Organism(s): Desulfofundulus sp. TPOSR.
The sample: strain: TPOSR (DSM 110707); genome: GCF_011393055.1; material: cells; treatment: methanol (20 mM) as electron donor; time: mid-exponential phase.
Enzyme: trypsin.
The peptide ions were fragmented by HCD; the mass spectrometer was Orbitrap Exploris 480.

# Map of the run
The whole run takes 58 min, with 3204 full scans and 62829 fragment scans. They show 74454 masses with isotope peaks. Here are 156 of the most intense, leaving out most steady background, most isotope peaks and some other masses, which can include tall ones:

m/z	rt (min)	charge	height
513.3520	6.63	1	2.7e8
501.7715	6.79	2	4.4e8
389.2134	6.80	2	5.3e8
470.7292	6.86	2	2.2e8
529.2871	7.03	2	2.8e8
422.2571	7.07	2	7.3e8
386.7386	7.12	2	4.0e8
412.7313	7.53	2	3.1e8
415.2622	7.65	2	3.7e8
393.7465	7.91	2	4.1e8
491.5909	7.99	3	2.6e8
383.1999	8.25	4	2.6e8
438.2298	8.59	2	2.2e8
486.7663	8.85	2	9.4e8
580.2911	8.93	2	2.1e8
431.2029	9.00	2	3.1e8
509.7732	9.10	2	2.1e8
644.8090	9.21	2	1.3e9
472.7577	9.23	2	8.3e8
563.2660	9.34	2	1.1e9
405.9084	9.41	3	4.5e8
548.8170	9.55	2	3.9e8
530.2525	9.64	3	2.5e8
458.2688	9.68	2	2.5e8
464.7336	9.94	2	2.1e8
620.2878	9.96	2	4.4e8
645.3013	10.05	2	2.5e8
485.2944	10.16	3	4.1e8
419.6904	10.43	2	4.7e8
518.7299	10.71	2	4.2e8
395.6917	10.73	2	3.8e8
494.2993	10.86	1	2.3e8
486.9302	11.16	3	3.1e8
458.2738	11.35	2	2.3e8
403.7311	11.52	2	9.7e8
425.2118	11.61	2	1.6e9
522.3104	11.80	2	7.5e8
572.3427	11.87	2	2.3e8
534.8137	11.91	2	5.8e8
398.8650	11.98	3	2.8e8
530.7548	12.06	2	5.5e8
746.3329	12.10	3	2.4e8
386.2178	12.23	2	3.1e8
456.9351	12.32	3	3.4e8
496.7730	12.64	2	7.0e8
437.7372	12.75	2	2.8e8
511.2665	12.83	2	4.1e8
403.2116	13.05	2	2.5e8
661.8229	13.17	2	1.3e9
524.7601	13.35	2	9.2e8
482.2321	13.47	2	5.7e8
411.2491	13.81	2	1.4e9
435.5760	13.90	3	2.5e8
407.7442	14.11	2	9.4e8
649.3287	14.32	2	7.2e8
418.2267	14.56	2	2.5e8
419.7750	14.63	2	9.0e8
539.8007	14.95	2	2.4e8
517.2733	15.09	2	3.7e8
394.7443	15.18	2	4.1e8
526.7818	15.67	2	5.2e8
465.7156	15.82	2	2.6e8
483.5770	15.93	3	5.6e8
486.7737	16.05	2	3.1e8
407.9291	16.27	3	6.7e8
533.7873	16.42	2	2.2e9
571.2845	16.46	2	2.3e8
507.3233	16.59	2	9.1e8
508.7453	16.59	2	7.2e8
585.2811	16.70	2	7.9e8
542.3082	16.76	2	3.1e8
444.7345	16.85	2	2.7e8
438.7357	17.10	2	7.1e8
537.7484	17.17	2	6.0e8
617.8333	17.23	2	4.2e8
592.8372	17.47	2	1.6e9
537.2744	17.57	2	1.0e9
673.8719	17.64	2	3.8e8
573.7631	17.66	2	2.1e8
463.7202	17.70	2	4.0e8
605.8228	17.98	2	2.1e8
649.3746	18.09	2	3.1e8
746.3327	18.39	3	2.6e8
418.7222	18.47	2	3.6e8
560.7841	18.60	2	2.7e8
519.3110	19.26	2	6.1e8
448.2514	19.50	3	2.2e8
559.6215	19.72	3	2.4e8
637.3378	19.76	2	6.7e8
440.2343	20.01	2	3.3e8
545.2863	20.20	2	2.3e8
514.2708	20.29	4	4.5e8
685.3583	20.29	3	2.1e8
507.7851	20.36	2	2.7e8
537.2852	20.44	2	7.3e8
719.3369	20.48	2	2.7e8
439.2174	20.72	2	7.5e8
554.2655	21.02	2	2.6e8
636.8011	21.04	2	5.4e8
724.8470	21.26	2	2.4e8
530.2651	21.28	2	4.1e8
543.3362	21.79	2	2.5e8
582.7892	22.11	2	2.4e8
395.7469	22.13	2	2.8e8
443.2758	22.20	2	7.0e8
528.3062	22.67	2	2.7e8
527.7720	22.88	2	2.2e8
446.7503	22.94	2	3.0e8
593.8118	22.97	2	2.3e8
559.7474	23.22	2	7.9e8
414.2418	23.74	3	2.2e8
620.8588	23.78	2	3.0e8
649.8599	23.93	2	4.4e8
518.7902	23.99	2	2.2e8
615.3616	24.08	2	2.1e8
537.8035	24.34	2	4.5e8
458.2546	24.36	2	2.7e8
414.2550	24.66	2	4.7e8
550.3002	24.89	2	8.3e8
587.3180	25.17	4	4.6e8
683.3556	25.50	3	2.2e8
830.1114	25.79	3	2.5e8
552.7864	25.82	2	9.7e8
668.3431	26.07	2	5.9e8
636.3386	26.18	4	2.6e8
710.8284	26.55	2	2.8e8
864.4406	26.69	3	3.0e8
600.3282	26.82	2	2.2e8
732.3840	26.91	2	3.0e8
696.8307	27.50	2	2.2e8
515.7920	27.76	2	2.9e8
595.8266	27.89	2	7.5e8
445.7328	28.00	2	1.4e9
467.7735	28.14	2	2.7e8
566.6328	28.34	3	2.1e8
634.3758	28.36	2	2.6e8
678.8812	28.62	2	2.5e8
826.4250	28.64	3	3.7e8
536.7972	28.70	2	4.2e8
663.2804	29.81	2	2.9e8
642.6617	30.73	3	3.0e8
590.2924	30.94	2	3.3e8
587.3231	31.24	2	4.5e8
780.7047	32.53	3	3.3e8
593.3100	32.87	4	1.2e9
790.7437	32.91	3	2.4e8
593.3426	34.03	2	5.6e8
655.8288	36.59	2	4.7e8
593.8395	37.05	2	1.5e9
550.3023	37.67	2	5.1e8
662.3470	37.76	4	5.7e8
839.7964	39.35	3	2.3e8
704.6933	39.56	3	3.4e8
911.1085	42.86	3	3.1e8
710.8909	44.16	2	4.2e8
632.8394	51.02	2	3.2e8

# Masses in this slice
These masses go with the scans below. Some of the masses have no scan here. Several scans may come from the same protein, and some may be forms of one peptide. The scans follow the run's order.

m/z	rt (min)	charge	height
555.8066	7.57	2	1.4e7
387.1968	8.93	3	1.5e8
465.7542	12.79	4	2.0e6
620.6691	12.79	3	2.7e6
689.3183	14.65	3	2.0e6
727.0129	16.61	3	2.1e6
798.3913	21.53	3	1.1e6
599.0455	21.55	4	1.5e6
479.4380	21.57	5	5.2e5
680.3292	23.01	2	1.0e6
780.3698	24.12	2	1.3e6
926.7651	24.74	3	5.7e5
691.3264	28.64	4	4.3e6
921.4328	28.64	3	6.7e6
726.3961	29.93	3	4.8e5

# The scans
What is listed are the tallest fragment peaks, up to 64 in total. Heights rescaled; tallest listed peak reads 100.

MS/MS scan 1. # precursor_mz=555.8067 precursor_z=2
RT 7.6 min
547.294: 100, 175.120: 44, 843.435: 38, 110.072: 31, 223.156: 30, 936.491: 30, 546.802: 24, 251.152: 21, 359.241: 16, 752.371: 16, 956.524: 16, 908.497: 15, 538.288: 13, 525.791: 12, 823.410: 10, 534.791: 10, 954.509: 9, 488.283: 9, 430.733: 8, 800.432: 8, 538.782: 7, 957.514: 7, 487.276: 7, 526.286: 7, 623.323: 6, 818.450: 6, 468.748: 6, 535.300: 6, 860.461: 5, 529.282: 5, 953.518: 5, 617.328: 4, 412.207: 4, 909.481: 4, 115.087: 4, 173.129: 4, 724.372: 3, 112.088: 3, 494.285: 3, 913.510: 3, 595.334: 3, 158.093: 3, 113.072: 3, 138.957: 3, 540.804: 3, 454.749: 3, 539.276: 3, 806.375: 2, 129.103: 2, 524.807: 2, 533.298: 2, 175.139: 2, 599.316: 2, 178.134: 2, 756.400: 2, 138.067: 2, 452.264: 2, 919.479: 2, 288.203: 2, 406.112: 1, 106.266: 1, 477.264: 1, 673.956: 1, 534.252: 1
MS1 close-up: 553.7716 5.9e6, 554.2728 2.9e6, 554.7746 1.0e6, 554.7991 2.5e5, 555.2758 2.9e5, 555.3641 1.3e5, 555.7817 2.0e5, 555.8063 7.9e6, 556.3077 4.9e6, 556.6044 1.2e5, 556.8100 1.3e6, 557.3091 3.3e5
Labelled peaks: 175.12 is y1 +R, 288.20 is y2 +L, 359.24 is y3 +A, 488.28 is y4 +E, 617.33 is y5 +E, 860.46 is y7 +SR, 430.73 is y7²⁺, 487.28 is y8²⁺ +I, 251.15 is b2 +HI, 494.29 is b4 +SR, 623.32 is b5 +E, 752.37 is b6 +E, 823.41 is b7 +A, 412.21 is b7²⁺, 936.49 is b8 +L, 468.75 is b8²⁺, 158.09 is y1-NH3, 599.32 is y5-H2O, 756.40 is y6-NH3, 843.44 is y7-NH3, 956.52 is y8-NH3, 806.38 is b7-NH3, 223.16 is a2, 595.33 is a5, 724.37 is a6, 908.50 is a8, 546.80 is precursor-H2O²⁺, 547.29 is precursor-NH3²⁺, 110.07 is immonium H, 112.09 is immonium R-NH3
Sequence: HISREEALR
Reliability: 99%
Close rivals: none found

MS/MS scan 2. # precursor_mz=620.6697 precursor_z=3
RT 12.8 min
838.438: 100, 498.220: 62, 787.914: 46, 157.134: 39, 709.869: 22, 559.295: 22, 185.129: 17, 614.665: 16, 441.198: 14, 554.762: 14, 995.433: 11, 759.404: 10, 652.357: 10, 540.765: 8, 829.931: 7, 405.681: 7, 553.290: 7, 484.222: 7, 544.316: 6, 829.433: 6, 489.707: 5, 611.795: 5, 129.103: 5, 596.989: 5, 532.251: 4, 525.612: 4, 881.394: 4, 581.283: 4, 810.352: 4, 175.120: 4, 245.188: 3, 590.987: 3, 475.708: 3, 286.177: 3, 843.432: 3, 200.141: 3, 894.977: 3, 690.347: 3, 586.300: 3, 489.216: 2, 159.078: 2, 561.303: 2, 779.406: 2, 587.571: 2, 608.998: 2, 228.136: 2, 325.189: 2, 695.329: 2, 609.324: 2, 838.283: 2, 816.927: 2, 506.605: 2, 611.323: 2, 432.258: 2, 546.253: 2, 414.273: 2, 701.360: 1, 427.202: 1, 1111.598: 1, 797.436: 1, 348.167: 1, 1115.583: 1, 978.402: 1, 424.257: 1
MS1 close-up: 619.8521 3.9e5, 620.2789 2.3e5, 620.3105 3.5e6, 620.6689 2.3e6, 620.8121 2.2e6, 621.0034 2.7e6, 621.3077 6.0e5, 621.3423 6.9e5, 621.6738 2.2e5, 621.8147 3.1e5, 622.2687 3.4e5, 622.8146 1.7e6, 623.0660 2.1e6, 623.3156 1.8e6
Labelled peaks: 175.12 is y1 +R, 432.26 is y3 +KE, 561.30 is y4 +E, 690.35 is y5 +E, 544.32 is y8²⁺ +RLK, 652.36 is y10²⁺ +TD, 709.87 is y11²⁺ +D, 759.40 is y12²⁺ +V, 787.91 is y13²⁺ +G, 525.61 is y13³⁺, 838.44 is y14²⁺ +T, 559.30 is y14³⁺, 894.98 is y15²⁺ +L, 596.99 is y15³⁺, 185.13 is b2 +AL, 286.18 is b3 +T, 701.36 is y11-NH3²⁺, 779.41 is y13-NH3²⁺, 829.43 is y14-H2O²⁺, 829.93 is y14-NH3²⁺, 325.19 is b4-H2O, 424.26 is b5-H2O, 157.13 is a2, 614.67 is precursor-H2O³⁺, 159.08 is internal TG
Sequence: ALTGVDTDRLKEEKER
Reliability: 99%
Close rivals: none found

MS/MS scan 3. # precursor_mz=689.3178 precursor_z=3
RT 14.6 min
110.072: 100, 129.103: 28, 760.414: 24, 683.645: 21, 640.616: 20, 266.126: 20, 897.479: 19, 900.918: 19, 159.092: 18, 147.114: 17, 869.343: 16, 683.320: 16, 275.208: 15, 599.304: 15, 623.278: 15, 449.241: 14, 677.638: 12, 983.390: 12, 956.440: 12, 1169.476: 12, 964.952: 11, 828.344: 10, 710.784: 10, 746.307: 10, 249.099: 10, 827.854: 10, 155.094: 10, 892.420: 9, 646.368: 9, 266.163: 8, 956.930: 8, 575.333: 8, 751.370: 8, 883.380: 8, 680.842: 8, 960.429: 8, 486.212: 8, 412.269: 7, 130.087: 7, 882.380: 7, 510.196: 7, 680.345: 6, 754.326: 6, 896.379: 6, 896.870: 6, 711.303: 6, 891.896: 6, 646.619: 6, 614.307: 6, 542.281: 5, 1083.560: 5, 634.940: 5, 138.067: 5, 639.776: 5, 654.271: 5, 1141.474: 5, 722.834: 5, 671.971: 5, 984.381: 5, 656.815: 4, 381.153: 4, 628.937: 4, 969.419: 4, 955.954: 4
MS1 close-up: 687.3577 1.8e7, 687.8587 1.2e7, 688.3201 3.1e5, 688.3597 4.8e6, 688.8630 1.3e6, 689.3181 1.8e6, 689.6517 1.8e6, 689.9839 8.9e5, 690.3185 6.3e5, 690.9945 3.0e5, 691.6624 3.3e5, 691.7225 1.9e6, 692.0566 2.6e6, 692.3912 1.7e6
Labelled peaks: 147.11 is y1 +K, 275.21 is y2 +K, 412.27 is y3 +H, 575.33 is y4 +Y, 646.37 is y5 +A, 760.41 is y6 +N, 897.48 is y7 +H, 449.24 is y7²⁺, 1083.56 is y8 +W, 542.28 is y8²⁺, 599.30 is y9²⁺ +N, 656.82 is y10²⁺ +D, 900.92 is y14²⁺, 964.95 is y15²⁺ +Q, 266.13 is b2 +HQ, 381.15 is b3 +D, 510.20 is b4 +E, 623.28 is b5 +L, 754.33 is b6 +M, 869.34 is b7 +D, 983.39 is b8 +N, 1169.48 is b9 +W, 710.78 is b11²⁺ +HN, 746.31 is b12²⁺ +A, 827.85 is b13²⁺ +Y, 896.38 is b14²⁺ +H, 960.43 is b15²⁺ +K, 129.10 is y1-H2O, 130.09 is y1-NH3, 891.90 is y14-H2O²⁺, 955.95 is y15-H2O²⁺, 956.44 is y15-NH3²⁺, 249.10 is b2-NH3, 1141.47 is a9, 683.32 is precursor-H2O³⁺, 683.65 is precursor-NH3³⁺, 266.16 is internal HK, 486.21 is internal HNAY, 110.07 is immonium H, 159.09 is immonium W
Sequence: HQDELMDNWHNAYHKK
Reliability: 99%
Close rivals: none found

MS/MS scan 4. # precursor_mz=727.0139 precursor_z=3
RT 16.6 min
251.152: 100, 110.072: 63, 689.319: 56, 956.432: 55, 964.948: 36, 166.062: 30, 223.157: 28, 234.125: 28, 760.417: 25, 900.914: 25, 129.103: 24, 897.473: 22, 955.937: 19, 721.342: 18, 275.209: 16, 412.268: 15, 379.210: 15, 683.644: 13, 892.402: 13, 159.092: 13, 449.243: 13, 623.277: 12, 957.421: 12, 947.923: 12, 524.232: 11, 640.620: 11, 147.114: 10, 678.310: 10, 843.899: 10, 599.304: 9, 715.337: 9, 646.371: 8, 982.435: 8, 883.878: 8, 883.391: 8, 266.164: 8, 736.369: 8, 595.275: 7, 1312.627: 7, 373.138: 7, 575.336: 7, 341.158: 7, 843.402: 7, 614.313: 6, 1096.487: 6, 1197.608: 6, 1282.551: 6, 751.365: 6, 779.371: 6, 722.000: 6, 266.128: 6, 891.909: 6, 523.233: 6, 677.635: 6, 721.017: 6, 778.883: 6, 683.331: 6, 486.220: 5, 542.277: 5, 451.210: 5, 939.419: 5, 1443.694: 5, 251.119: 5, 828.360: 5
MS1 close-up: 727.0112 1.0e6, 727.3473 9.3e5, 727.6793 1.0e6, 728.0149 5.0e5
Compared with scan 3, this peptide measures about 113.09 Da heavier. Recurring here: scan 3's y5, y6, y7, y7²⁺, y8²⁺, y9²⁺, y14²⁺ and y15²⁺. Moved by the same mass: that scan's b2 to 379.21 (b3 here), b4 to 623.28 (b5 here), b5 to 736.37 (b6 here), b7 to 982.44 (b8 here), b8 to 1096.49 (b9 here).
Labelled peaks: 147.11 is y1 +K, 275.21 is y2 +K, 412.27 is y3 +H, 575.34 is y4 +Y, 646.37 is y5 +A, 760.42 is y6 +N, 897.47 is y7 +H, 449.24 is y7²⁺, 542.28 is y8²⁺ +W, 1197.61 is y9 +N, 599.30 is y9²⁺, 1312.63 is y10 +D, 778.88 is y12²⁺ +LM, 843.40 is y13²⁺ +E, 900.91 is y14²⁺ +D, 964.95 is y15²⁺ +Q, 689.32 is y16³⁺ +H, 251.15 is b2 +LH, 379.21 is b3 +Q, 623.28 is b5 +DE, 736.37 is b6 +L, 982.44 is b8 +MD, 1096.49 is b9 +N, 1282.55 is b10 +W, 129.10 is y1-H2O, 891.91 is y14-H2O²⁺, 892.40 is y14-NH3²⁺, 955.94 is y15-H2O²⁺, 956.43 is y15-NH3²⁺, 223.16 is a2, 721.02 is precursor-H2O³⁺, 721.34 is precursor-NH3³⁺, 266.13 is internal HQ, 266.16 is internal HK, 373.14 is internal QDE, 486.22 is internal QDEL, 110.07 is immonium H, 159.09 is immonium W, 843.90 is y13²⁺+i
Sequence: LHQDELMDNWHNAYHKK
Reliability: 99%
Close rivals: none found

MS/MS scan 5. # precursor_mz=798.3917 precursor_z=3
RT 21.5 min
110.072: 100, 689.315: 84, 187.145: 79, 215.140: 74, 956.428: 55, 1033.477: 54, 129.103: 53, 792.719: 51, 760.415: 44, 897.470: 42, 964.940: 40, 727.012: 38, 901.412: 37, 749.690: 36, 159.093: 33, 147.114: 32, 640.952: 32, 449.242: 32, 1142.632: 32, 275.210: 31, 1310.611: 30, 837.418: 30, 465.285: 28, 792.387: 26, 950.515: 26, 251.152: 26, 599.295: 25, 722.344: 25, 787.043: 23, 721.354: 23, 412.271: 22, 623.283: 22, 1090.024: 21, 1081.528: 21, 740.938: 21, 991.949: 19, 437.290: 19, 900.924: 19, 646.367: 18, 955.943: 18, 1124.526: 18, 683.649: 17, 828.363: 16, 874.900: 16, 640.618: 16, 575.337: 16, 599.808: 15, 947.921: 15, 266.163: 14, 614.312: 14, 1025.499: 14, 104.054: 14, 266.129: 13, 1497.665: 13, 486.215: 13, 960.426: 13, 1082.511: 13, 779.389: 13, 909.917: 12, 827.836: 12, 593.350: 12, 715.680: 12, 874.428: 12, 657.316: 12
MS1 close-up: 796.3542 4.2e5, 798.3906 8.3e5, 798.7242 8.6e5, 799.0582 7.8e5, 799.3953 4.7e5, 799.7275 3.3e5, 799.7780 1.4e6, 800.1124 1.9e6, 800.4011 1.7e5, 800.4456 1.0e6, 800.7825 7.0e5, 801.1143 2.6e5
Relative to scan 4, the neutral mass is about 214.13 Da heavier. The peaks in common include scan 4's y5, y6, y7, y7²⁺, y9²⁺, y14²⁺, y15²⁺ and y16³⁺. Shifted by that mass: that scan's b2 to 465.29 (b4 here), b3 to 593.35 (b5 here), b5 to 837.42 (b7 here), b6 to 950.52 (b8 here), b9 to 1310.61 (b11 here).
Labelled peaks: 147.11 is y1 +K, 275.21 is y2 +K, 412.27 is y3 +H, 575.34 is y4 +Y, 646.37 is y5 +A, 760.42 is y6 +N, 897.47 is y7 +H, 449.24 is y7²⁺, 599.30 is y9²⁺ +NW, 722.34 is y11²⁺ +MD, 900.92 is y14²⁺ +DEL, 964.94 is y15²⁺ +Q, 1033.48 is y16²⁺ +H, 689.32 is y16³⁺, 1090.02 is y17²⁺ +L, 727.01 is y17³⁺, 215.14 is b2 +TL, 465.29 is b4 +LH, 593.35 is b5 +Q, 837.42 is b7 +DE, 950.52 is b8 +L, 1081.53 is b9 +M, 1310.61 is b11 +DN, 909.92 is b15²⁺, 129.10 is y1-H2O, 955.94 is y15-H2O²⁺, 956.43 is y15-NH3²⁺, 901.41 is b15-NH3²⁺, 187.15 is a2, 437.29 is a4, 792.39 is precursor-H2O³⁺, 792.72 is precursor-NH3³⁺, 251.15 is internal LH, 266.13 is internal HQ, 266.16 is internal HK, 486.22 is internal HNAY, 104.05 is immonium M, 110.07 is immonium H, 159.09 is immonium W
Sequence: TLLHQDELMDNWHNAYHKK
Reliability: 99%
Close rivals: none found

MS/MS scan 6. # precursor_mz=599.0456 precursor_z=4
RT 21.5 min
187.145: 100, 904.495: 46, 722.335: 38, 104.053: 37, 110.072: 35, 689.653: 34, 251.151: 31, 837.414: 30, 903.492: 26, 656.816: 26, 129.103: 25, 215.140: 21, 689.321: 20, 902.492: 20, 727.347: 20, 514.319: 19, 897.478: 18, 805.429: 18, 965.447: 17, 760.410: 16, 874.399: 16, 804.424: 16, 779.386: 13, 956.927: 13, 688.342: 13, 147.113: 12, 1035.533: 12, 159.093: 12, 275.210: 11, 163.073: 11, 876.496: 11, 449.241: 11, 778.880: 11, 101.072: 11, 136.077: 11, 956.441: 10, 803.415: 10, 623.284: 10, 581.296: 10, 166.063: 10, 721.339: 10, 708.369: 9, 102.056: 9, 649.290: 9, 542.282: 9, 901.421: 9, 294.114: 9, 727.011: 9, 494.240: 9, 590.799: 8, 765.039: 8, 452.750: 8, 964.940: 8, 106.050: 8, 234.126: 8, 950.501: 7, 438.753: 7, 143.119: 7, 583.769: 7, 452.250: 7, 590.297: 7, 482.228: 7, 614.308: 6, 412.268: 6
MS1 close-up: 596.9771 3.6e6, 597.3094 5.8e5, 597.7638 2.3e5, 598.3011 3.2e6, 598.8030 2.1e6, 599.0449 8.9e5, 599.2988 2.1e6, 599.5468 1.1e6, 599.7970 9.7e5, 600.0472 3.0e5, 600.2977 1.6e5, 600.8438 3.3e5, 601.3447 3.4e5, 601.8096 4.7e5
Same neutral mass as scan 5, at another charge and at about the same time. The peaks in common include that scan's y3, y6, y7, y7²⁺, y11²⁺, y15²⁺, y16³⁺ and y17³⁺.
Labelled peaks: 147.11 is y1 +K, 275.21 is y2 +K, 412.27 is y3 +H, 760.41 is y6 +NAY, 897.48 is y7 +H, 449.24 is y7²⁺, 542.28 is y8²⁺ +W, 656.82 is y10²⁺ +DN, 722.34 is y11²⁺ +M, 778.88 is y12²⁺ +L, 964.94 is y15²⁺ +QDE, 689.32 is y16³⁺ +H, 727.01 is y17³⁺ +L, 215.14 is b2 +TL, 708.37 is b6, 837.41 is b7 +E, 950.50 is b8 +L, 874.40 is b14²⁺, 129.10 is y1-H2O, 956.44 is y15-NH3²⁺, 187.15 is a2, 251.15 is internal LH, 494.24 is internal LHQD, 101.07 is immonium Q, 102.06 is immonium E, 104.05 is immonium M, 110.07 is immonium H, 136.08 is immonium Y, 159.09 is immonium W, 689.65 is y16³⁺+i, 727.35 is y17³⁺+i, 779.39 is y12²⁺+i, 965.45 is y15²⁺+i
Sequence: TLLHQDELMDNWHNAYHKK
Reliability: 99%
Close rivals: none found

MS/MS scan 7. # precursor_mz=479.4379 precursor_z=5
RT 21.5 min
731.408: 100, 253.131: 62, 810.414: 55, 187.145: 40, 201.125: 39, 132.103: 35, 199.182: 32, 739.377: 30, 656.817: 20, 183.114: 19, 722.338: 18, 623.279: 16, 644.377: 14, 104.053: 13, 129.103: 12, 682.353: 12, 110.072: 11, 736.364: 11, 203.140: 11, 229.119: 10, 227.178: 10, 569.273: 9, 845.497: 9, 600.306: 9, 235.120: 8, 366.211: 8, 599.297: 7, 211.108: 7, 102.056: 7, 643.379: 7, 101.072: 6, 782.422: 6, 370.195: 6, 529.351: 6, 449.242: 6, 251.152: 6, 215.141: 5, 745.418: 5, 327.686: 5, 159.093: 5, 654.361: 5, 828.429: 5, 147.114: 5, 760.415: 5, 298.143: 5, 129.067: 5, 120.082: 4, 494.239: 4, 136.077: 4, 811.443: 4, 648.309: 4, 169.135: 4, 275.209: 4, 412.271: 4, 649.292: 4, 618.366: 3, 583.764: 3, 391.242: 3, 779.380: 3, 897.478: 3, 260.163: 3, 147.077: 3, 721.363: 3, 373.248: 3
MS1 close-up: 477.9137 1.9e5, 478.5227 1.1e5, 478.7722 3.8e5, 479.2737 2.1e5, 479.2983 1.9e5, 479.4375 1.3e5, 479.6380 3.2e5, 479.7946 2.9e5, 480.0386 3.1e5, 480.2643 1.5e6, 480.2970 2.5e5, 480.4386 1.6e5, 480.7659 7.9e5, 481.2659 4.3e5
The same neutral mass as scan 5, in a different charge state and at about the same time. Recurring here: that scan's y1, y2, y3, y6, y7, y7²⁺, y9²⁺ and y11²⁺.
Labelled peaks: 147.11 is y1 +K, 275.21 is y2 +K, 412.27 is y3 +H, 760.42 is y6 +NAY, 897.48 is y7 +H, 449.24 is y7²⁺, 599.30 is y9²⁺ +NW, 656.82 is y10²⁺ +D, 722.34 is y11²⁺ +M, 215.14 is b2 +TL, 129.10 is y1-H2O, 648.31 is y10-NH3²⁺, 187.15 is a2, 101.07 is immonium Q, 102.06 is immonium E, 104.05 is immonium M, 110.07 is immonium H, 136.08 is immonium Y, 159.09 is immonium W
Sequence: TLLHQDELMDNWHNAYHKK
Reliability: 98%
Close rivals: none found

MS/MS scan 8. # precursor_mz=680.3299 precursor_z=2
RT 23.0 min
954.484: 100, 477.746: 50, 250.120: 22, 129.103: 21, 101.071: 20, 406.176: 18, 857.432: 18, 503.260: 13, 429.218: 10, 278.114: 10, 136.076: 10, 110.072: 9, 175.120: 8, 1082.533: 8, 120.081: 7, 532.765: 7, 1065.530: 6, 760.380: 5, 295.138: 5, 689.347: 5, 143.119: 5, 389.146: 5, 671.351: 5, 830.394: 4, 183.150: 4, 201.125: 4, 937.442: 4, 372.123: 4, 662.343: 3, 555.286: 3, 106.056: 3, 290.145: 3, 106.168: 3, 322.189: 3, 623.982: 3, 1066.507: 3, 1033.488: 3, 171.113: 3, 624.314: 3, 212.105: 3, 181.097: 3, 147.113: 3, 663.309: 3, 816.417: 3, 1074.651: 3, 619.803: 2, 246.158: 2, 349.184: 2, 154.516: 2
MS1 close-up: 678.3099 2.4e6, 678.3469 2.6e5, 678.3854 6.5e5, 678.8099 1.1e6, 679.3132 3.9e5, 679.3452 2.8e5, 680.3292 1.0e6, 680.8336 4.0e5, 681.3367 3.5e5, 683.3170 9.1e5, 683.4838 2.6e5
Labelled peaks: 175.12 is y1 +R, 246.16 is y2 +A, 503.26 is y5 +GEA, 689.35 is y6 +W, 760.38 is y7 +A, 857.43 is y8 +P, 429.22 is y8²⁺, 954.48 is y9 +P, 477.75 is y9²⁺, 1082.53 is y10 +Q, 278.11 is b2 +NY, 406.18 is b3 +Q, 1065.53 is y10-NH3, 532.77 is y10-H2O²⁺, 389.15 is b3-NH3, 250.12 is a2, 101.07 is immonium Q, 136.08 is immonium Y
Sequence: NYQPPAWGEAAR
Reliability: 99%
Close rivals: none found

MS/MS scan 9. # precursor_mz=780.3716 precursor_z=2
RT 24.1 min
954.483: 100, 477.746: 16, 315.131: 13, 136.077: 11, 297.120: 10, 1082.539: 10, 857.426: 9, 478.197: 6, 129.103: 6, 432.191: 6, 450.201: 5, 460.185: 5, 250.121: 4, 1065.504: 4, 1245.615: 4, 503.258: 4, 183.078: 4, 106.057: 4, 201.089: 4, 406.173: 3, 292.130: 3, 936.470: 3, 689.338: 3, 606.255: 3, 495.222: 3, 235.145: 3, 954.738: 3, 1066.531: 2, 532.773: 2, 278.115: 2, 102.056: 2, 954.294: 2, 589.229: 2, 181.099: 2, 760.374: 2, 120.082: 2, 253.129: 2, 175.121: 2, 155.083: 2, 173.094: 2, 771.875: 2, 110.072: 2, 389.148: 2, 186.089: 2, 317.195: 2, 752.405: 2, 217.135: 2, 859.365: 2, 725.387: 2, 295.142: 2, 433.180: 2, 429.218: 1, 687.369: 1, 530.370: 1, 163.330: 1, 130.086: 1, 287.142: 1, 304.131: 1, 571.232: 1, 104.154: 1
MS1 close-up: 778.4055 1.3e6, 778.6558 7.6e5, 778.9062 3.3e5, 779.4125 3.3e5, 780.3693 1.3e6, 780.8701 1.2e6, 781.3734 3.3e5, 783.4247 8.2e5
Against scan 8, the neutral mass is about 200.08 Da heavier. The peaks in common include that scan's y5, y6, y7, y8, y8²⁺, y9, y9²⁺ and y10. Moved by the same mass: scan 8's b2 to 478.20 (b4 here), b3 to 606.26 (b5 here).
Labelled peaks: 175.12 is y1 +R, 317.20 is y3 +AA, 503.26 is y5 +GE, 689.34 is y6 +W, 760.37 is y7 +A, 857.43 is y8 +P, 429.22 is y8²⁺, 954.48 is y9 +P, 477.75 is y9²⁺, 1082.54 is y10 +Q, 1245.62 is y11 +Y, 201.09 is b2 +EA, 315.13 is b3 +N, 478.20 is b4 +Y, 606.26 is b5 +Q, 936.47 is y9-H2O, 1065.50 is y10-NH3, 532.77 is y10-H2O²⁺, 183.08 is b2-H2O, 297.12 is b3-H2O, 460.19 is b4-H2O, 589.23 is b5-NH3, 102.06 is a1, 173.09 is a2, 450.20 is a4, 186.09 is internal AN, 250.12 is internal NY-CO, 278.12 is internal NY, 292.13 is internal YQ, 406.17 is internal NYQ, 136.08 is immonium Y
Sequence: EANYQPPAWGEAAR
Reliability: 99%
Close rivals: none found

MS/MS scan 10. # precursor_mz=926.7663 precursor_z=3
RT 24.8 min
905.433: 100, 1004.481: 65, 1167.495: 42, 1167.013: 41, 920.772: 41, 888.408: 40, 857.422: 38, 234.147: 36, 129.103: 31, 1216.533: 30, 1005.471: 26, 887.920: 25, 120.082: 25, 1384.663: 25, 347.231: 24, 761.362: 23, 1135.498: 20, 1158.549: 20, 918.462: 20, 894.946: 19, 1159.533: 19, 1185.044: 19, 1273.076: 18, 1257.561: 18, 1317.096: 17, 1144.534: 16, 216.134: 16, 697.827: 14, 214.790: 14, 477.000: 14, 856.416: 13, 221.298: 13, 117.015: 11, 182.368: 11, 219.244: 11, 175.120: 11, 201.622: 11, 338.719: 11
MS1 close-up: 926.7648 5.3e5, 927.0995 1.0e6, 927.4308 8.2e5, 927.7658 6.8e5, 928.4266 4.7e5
Labelled peaks: 234.15 is y2 +SK, 347.23 is y3 +L, 1257.56 is y11, 697.83 is y12²⁺ +H, 887.92 is y16²⁺, 857.42 is b8, 1004.48 is b9 +F, 1158.55 is b11 +PG, 1384.66 is b13 +PE, 761.36 is b14²⁺ +H, 1167.01 is b21²⁺, 1216.53 is b22²⁺ +V, 1273.08 is b23²⁺ +L, 129.10 is y1-H2O, 216.13 is y2-H2O, 905.43 is precursor-CH4SO³⁺, 920.77 is precursor-H2O³⁺, 120.08 is immonium F
Sequence: REEVQSGAFPGPEHGFDM(+15.99)SEEVLSK
Reliability: 90%
Close rivals: none found

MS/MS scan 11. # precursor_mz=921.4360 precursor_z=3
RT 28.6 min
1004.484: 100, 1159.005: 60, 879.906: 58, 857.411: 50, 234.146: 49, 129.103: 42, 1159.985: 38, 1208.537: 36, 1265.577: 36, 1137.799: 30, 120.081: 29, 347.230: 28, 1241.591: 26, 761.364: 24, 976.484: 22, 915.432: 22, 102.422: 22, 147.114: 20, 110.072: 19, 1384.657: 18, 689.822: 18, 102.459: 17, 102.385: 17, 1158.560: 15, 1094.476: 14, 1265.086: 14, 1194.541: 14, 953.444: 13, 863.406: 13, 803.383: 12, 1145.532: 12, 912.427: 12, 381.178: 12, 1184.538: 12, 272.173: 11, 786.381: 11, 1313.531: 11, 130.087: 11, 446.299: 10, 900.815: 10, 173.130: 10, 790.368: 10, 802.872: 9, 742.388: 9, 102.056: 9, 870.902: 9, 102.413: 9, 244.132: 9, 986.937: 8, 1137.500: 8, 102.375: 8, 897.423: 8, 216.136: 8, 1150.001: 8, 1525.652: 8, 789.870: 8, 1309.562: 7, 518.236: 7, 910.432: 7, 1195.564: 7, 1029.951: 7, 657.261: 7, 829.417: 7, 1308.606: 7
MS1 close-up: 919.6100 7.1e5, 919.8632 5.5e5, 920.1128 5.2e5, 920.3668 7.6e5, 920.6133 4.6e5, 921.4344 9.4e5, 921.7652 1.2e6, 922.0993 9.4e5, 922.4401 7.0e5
Compared with scan 10, the neutral mass is about 15.99 Da lighter. The peaks in common include that scan's b8, b9, b11, b13, b14²⁺, y2 and y3. Moved by the same mass, divided by the ion's charge: scan 10's b21²⁺ to 1159.01, b22²⁺ to 1208.54, b23²⁺ to 1265.09, y11 to 1241.59, y12²⁺ to 689.82.
Labelled peaks: 147.11 is y1 +K, 234.15 is y2 +S, 347.23 is y3 +L, 446.30 is y4 +V, 1241.59 is y11, 689.82 is y12²⁺ +H, 802.87 is y14²⁺ +PE, 879.91 is y16²⁺ +PG, 953.44 is y17²⁺ +F, 786.38 is b7, 857.41 is b8 +A, 1004.48 is b9 +F, 1158.56 is b11 +PG, 1384.66 is b13 +PE, 761.36 is b14²⁺ +H, 789.87 is b15²⁺ +G, 863.41 is b16²⁺ +F, 1029.95 is b19²⁺ +DMS, 1094.48 is b20²⁺ +E, 1159.01 is b21²⁺ +E, 1208.54 is b22²⁺ +V, 1265.09 is b23²⁺ +L, 1308.61 is b24²⁺ +S, 129.10 is y1-H2O, 130.09 is y1-NH3, 216.14 is y2-H2O, 870.90 is y16-H2O²⁺, 1150.00 is b21-H2O²⁺, 829.42 is a8, 976.48 is a9, 915.43 is precursor-H2O³⁺, 381.18 is internal PGPE, 518.24 is internal PGPEH, 102.06 is immonium E, 110.07 is immonium H, 120.08 is immonium F, 790.37 is b15²⁺+i, 1265.58 is b23²⁺+i
Sequence: REEVQSGAFPGPEHGFDMSEEVLSK
Reliability: 99%
Close rivals: none found

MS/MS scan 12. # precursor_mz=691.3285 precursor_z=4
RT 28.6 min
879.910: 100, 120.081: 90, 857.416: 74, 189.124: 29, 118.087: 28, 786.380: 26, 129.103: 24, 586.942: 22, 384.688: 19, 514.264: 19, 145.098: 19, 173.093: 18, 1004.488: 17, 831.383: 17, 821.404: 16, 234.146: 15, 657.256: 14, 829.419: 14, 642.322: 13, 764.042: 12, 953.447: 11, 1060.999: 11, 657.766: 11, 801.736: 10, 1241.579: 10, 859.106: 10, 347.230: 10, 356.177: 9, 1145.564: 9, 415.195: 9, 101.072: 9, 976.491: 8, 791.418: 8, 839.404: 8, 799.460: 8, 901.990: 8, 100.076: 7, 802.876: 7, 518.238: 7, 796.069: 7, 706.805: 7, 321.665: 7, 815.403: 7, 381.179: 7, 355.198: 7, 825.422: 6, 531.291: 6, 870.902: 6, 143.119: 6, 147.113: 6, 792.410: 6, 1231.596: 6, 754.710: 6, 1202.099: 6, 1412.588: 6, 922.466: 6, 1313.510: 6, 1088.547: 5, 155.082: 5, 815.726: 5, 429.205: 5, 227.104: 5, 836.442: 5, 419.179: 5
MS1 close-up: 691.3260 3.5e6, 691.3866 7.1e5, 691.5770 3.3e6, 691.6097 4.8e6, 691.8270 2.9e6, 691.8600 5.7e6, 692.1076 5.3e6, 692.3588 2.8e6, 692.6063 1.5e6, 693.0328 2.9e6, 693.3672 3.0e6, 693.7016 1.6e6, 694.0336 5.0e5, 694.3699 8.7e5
The same neutral mass as scan 11, at another charge and at about the same time. The peaks in common include that scan's b9, y1, y2, y3, y11, y14²⁺, y16²⁺ and y17²⁺.
Labelled peaks: 147.11 is y1 +K, 234.15 is y2 +S, 347.23 is y3 +L, 791.42 is y7, 922.47 is y8 +M, 1241.58 is y11 +GFD, 802.88 is y14²⁺ +PEH, 831.38 is y15²⁺ +G, 879.91 is y16²⁺ +P, 586.94 is y16³⁺, 953.45 is y17²⁺ +F, 1061.00 is y20²⁺ +SGA, 415.20 is b3 +REE, 514.26 is b4 +V, 642.32 is b5 +Q, 321.67 is b5²⁺, 786.38 is b7 +SG, 857.42 is b8 +A, 429.21 is b8²⁺, 1004.49 is b9 +F, 129.10 is y1-H2O, 870.90 is y16-H2O²⁺, 356.18 is b6-H2O²⁺, 384.69 is b7-H2O²⁺, 839.40 is b8-H2O, 829.42 is a8, 976.49 is a9, 155.08 is internal PG, 227.10 is internal PE, 381.18 is internal PGPE, 518.24 is internal PGPEH, 101.07 is immonium Q, 120.08 is immonium F
Sequence: REEVQSGAFPGPEHGFDMSEEVLSK
Reliability: 99%
Close rivals: none found

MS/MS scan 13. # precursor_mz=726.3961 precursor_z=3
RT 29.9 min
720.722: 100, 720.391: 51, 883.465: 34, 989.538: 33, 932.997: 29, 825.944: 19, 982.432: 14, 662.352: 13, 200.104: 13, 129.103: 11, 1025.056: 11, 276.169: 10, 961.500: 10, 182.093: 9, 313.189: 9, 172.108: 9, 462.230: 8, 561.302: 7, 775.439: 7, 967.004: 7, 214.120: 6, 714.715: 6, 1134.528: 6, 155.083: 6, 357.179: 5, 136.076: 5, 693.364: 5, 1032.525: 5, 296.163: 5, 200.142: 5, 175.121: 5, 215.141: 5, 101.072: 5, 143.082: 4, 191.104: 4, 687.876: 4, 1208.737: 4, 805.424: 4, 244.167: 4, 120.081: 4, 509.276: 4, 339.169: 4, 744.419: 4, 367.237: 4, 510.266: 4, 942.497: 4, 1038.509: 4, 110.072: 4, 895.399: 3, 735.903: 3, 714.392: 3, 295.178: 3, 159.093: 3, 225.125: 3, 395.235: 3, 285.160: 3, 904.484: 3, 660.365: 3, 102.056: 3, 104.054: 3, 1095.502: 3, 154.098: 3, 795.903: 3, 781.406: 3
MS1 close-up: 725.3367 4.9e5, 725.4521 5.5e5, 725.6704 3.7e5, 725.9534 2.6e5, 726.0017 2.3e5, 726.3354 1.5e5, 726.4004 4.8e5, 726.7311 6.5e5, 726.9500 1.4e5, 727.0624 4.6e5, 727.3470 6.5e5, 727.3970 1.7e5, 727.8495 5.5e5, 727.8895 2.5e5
Labelled peaks: 175.12 is y1 +R, 276.17 is y2 +T, 462.23 is y4 +GE, 561.30 is y5 +V, 662.35 is y6 +T, 775.44 is y7 +I, 904.48 is y8 +E, 961.50 is y9 +G, 687.88 is y12²⁺ +REK, 744.42 is y13²⁺ +L, 825.94 is y14²⁺ +Y, 883.47 is y15²⁺ +D, 933.00 is y16²⁺ +V, 989.54 is y17²⁺ +L, 1025.06 is y18²⁺ +A, 200.10 is b2 +QA, 313.19 is b3 +L, 735.90 is y13-NH3²⁺, 182.09 is b2-H2O, 295.18 is b3-H2O, 296.16 is b3-NH3, 395.24 is b4-NH3, 509.28 is b5-H2O, 510.27 is b5-NH3, 942.50 is b8-NH3, 693.36 is b12-NH3²⁺, 101.07 is a1, 172.11 is a2, 720.39 is precursor-H2O³⁺, 720.72 is precursor-NH3³⁺, 215.14 is internal IT, 102.06 is immonium E, 136.08 is immonium Y
Sequence: QALVDYLREKGEITVGETR
Reliability: 99%
Close rivals: none found

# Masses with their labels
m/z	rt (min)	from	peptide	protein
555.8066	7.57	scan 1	HISREEALR	panB
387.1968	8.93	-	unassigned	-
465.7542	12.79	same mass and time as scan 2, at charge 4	ALTGVDTDRLKEEKER	Selenocysteine-specific elongation factor (A0A1M6J5V9)
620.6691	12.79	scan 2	ALTGVDTDRLKEEKER	Selenocysteine-specific elongation factor (A0A1M6J5V9)
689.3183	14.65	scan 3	HQDELMDNWHNAYHKK	DUF4160 domain-containing protein (A0A6N7IPE3)
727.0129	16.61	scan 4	LHQDELMDNWHNAYHKK	DUF4160 domain-containing protein (A0A6N7IPE3)
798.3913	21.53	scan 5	TLLHQDELMDNWHNAYHKK	DUF4160 domain-containing protein (A0A6N7IPE3)
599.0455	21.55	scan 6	TLLHQDELMDNWHNAYHKK	DUF4160 domain-containing protein (A0A6N7IPE3)
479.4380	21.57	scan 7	TLLHQDELMDNWHNAYHKK	DUF4160 domain-containing protein (A0A6N7IPE3)
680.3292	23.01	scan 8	NYQPPAWGEAAR	Selenocysteine-specific elongation factor (A0A1M6J5V9)
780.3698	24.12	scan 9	EANYQPPAWGEAAR	Selenocysteine-specific elongation factor (A0A1M6J5V9)
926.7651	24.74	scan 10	REEVQSGAFPGPEHGFDM(+15.99)SEEVLSK	panB
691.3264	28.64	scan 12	REEVQSGAFPGPEHGFDMSEEVLSK	panB
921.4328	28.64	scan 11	REEVQSGAFPGPEHGFDMSEEVLSK	panB
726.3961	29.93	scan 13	QALVDYLREKGEITVGETR	Selenocysteine-specific elongation factor (A0A1M6J5V9)

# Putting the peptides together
- Scans 1, 10, 11 and 12: 2 peptides of 3-methyl-2-oxobutanoate hydroxymethyltransferase (panB, A0A1M6DZG1, Desulfofundulus thermosubterraneus). These scans cover residues 93-101 and 252-276 of its 278 residues.
- Scans 2, 8, 9 and 13: 4 peptides of Selenocysteine-specific elongation factor (SAMN02745219_02517, A0A1M6J5V9, Desulfofundulus thermosubterraneus). These scans cover residues 22-37, 528-541 and 582-600 of its 642 residues.
- Scans 3, 4, 5, 6 and 7: 3 peptides of DUF4160 domain-containing protein (GFC01_06260, A0A6N7IPE3, Desulfofundulus thermobenzoicus). These scans cover residues 59-77 of its 86 residues.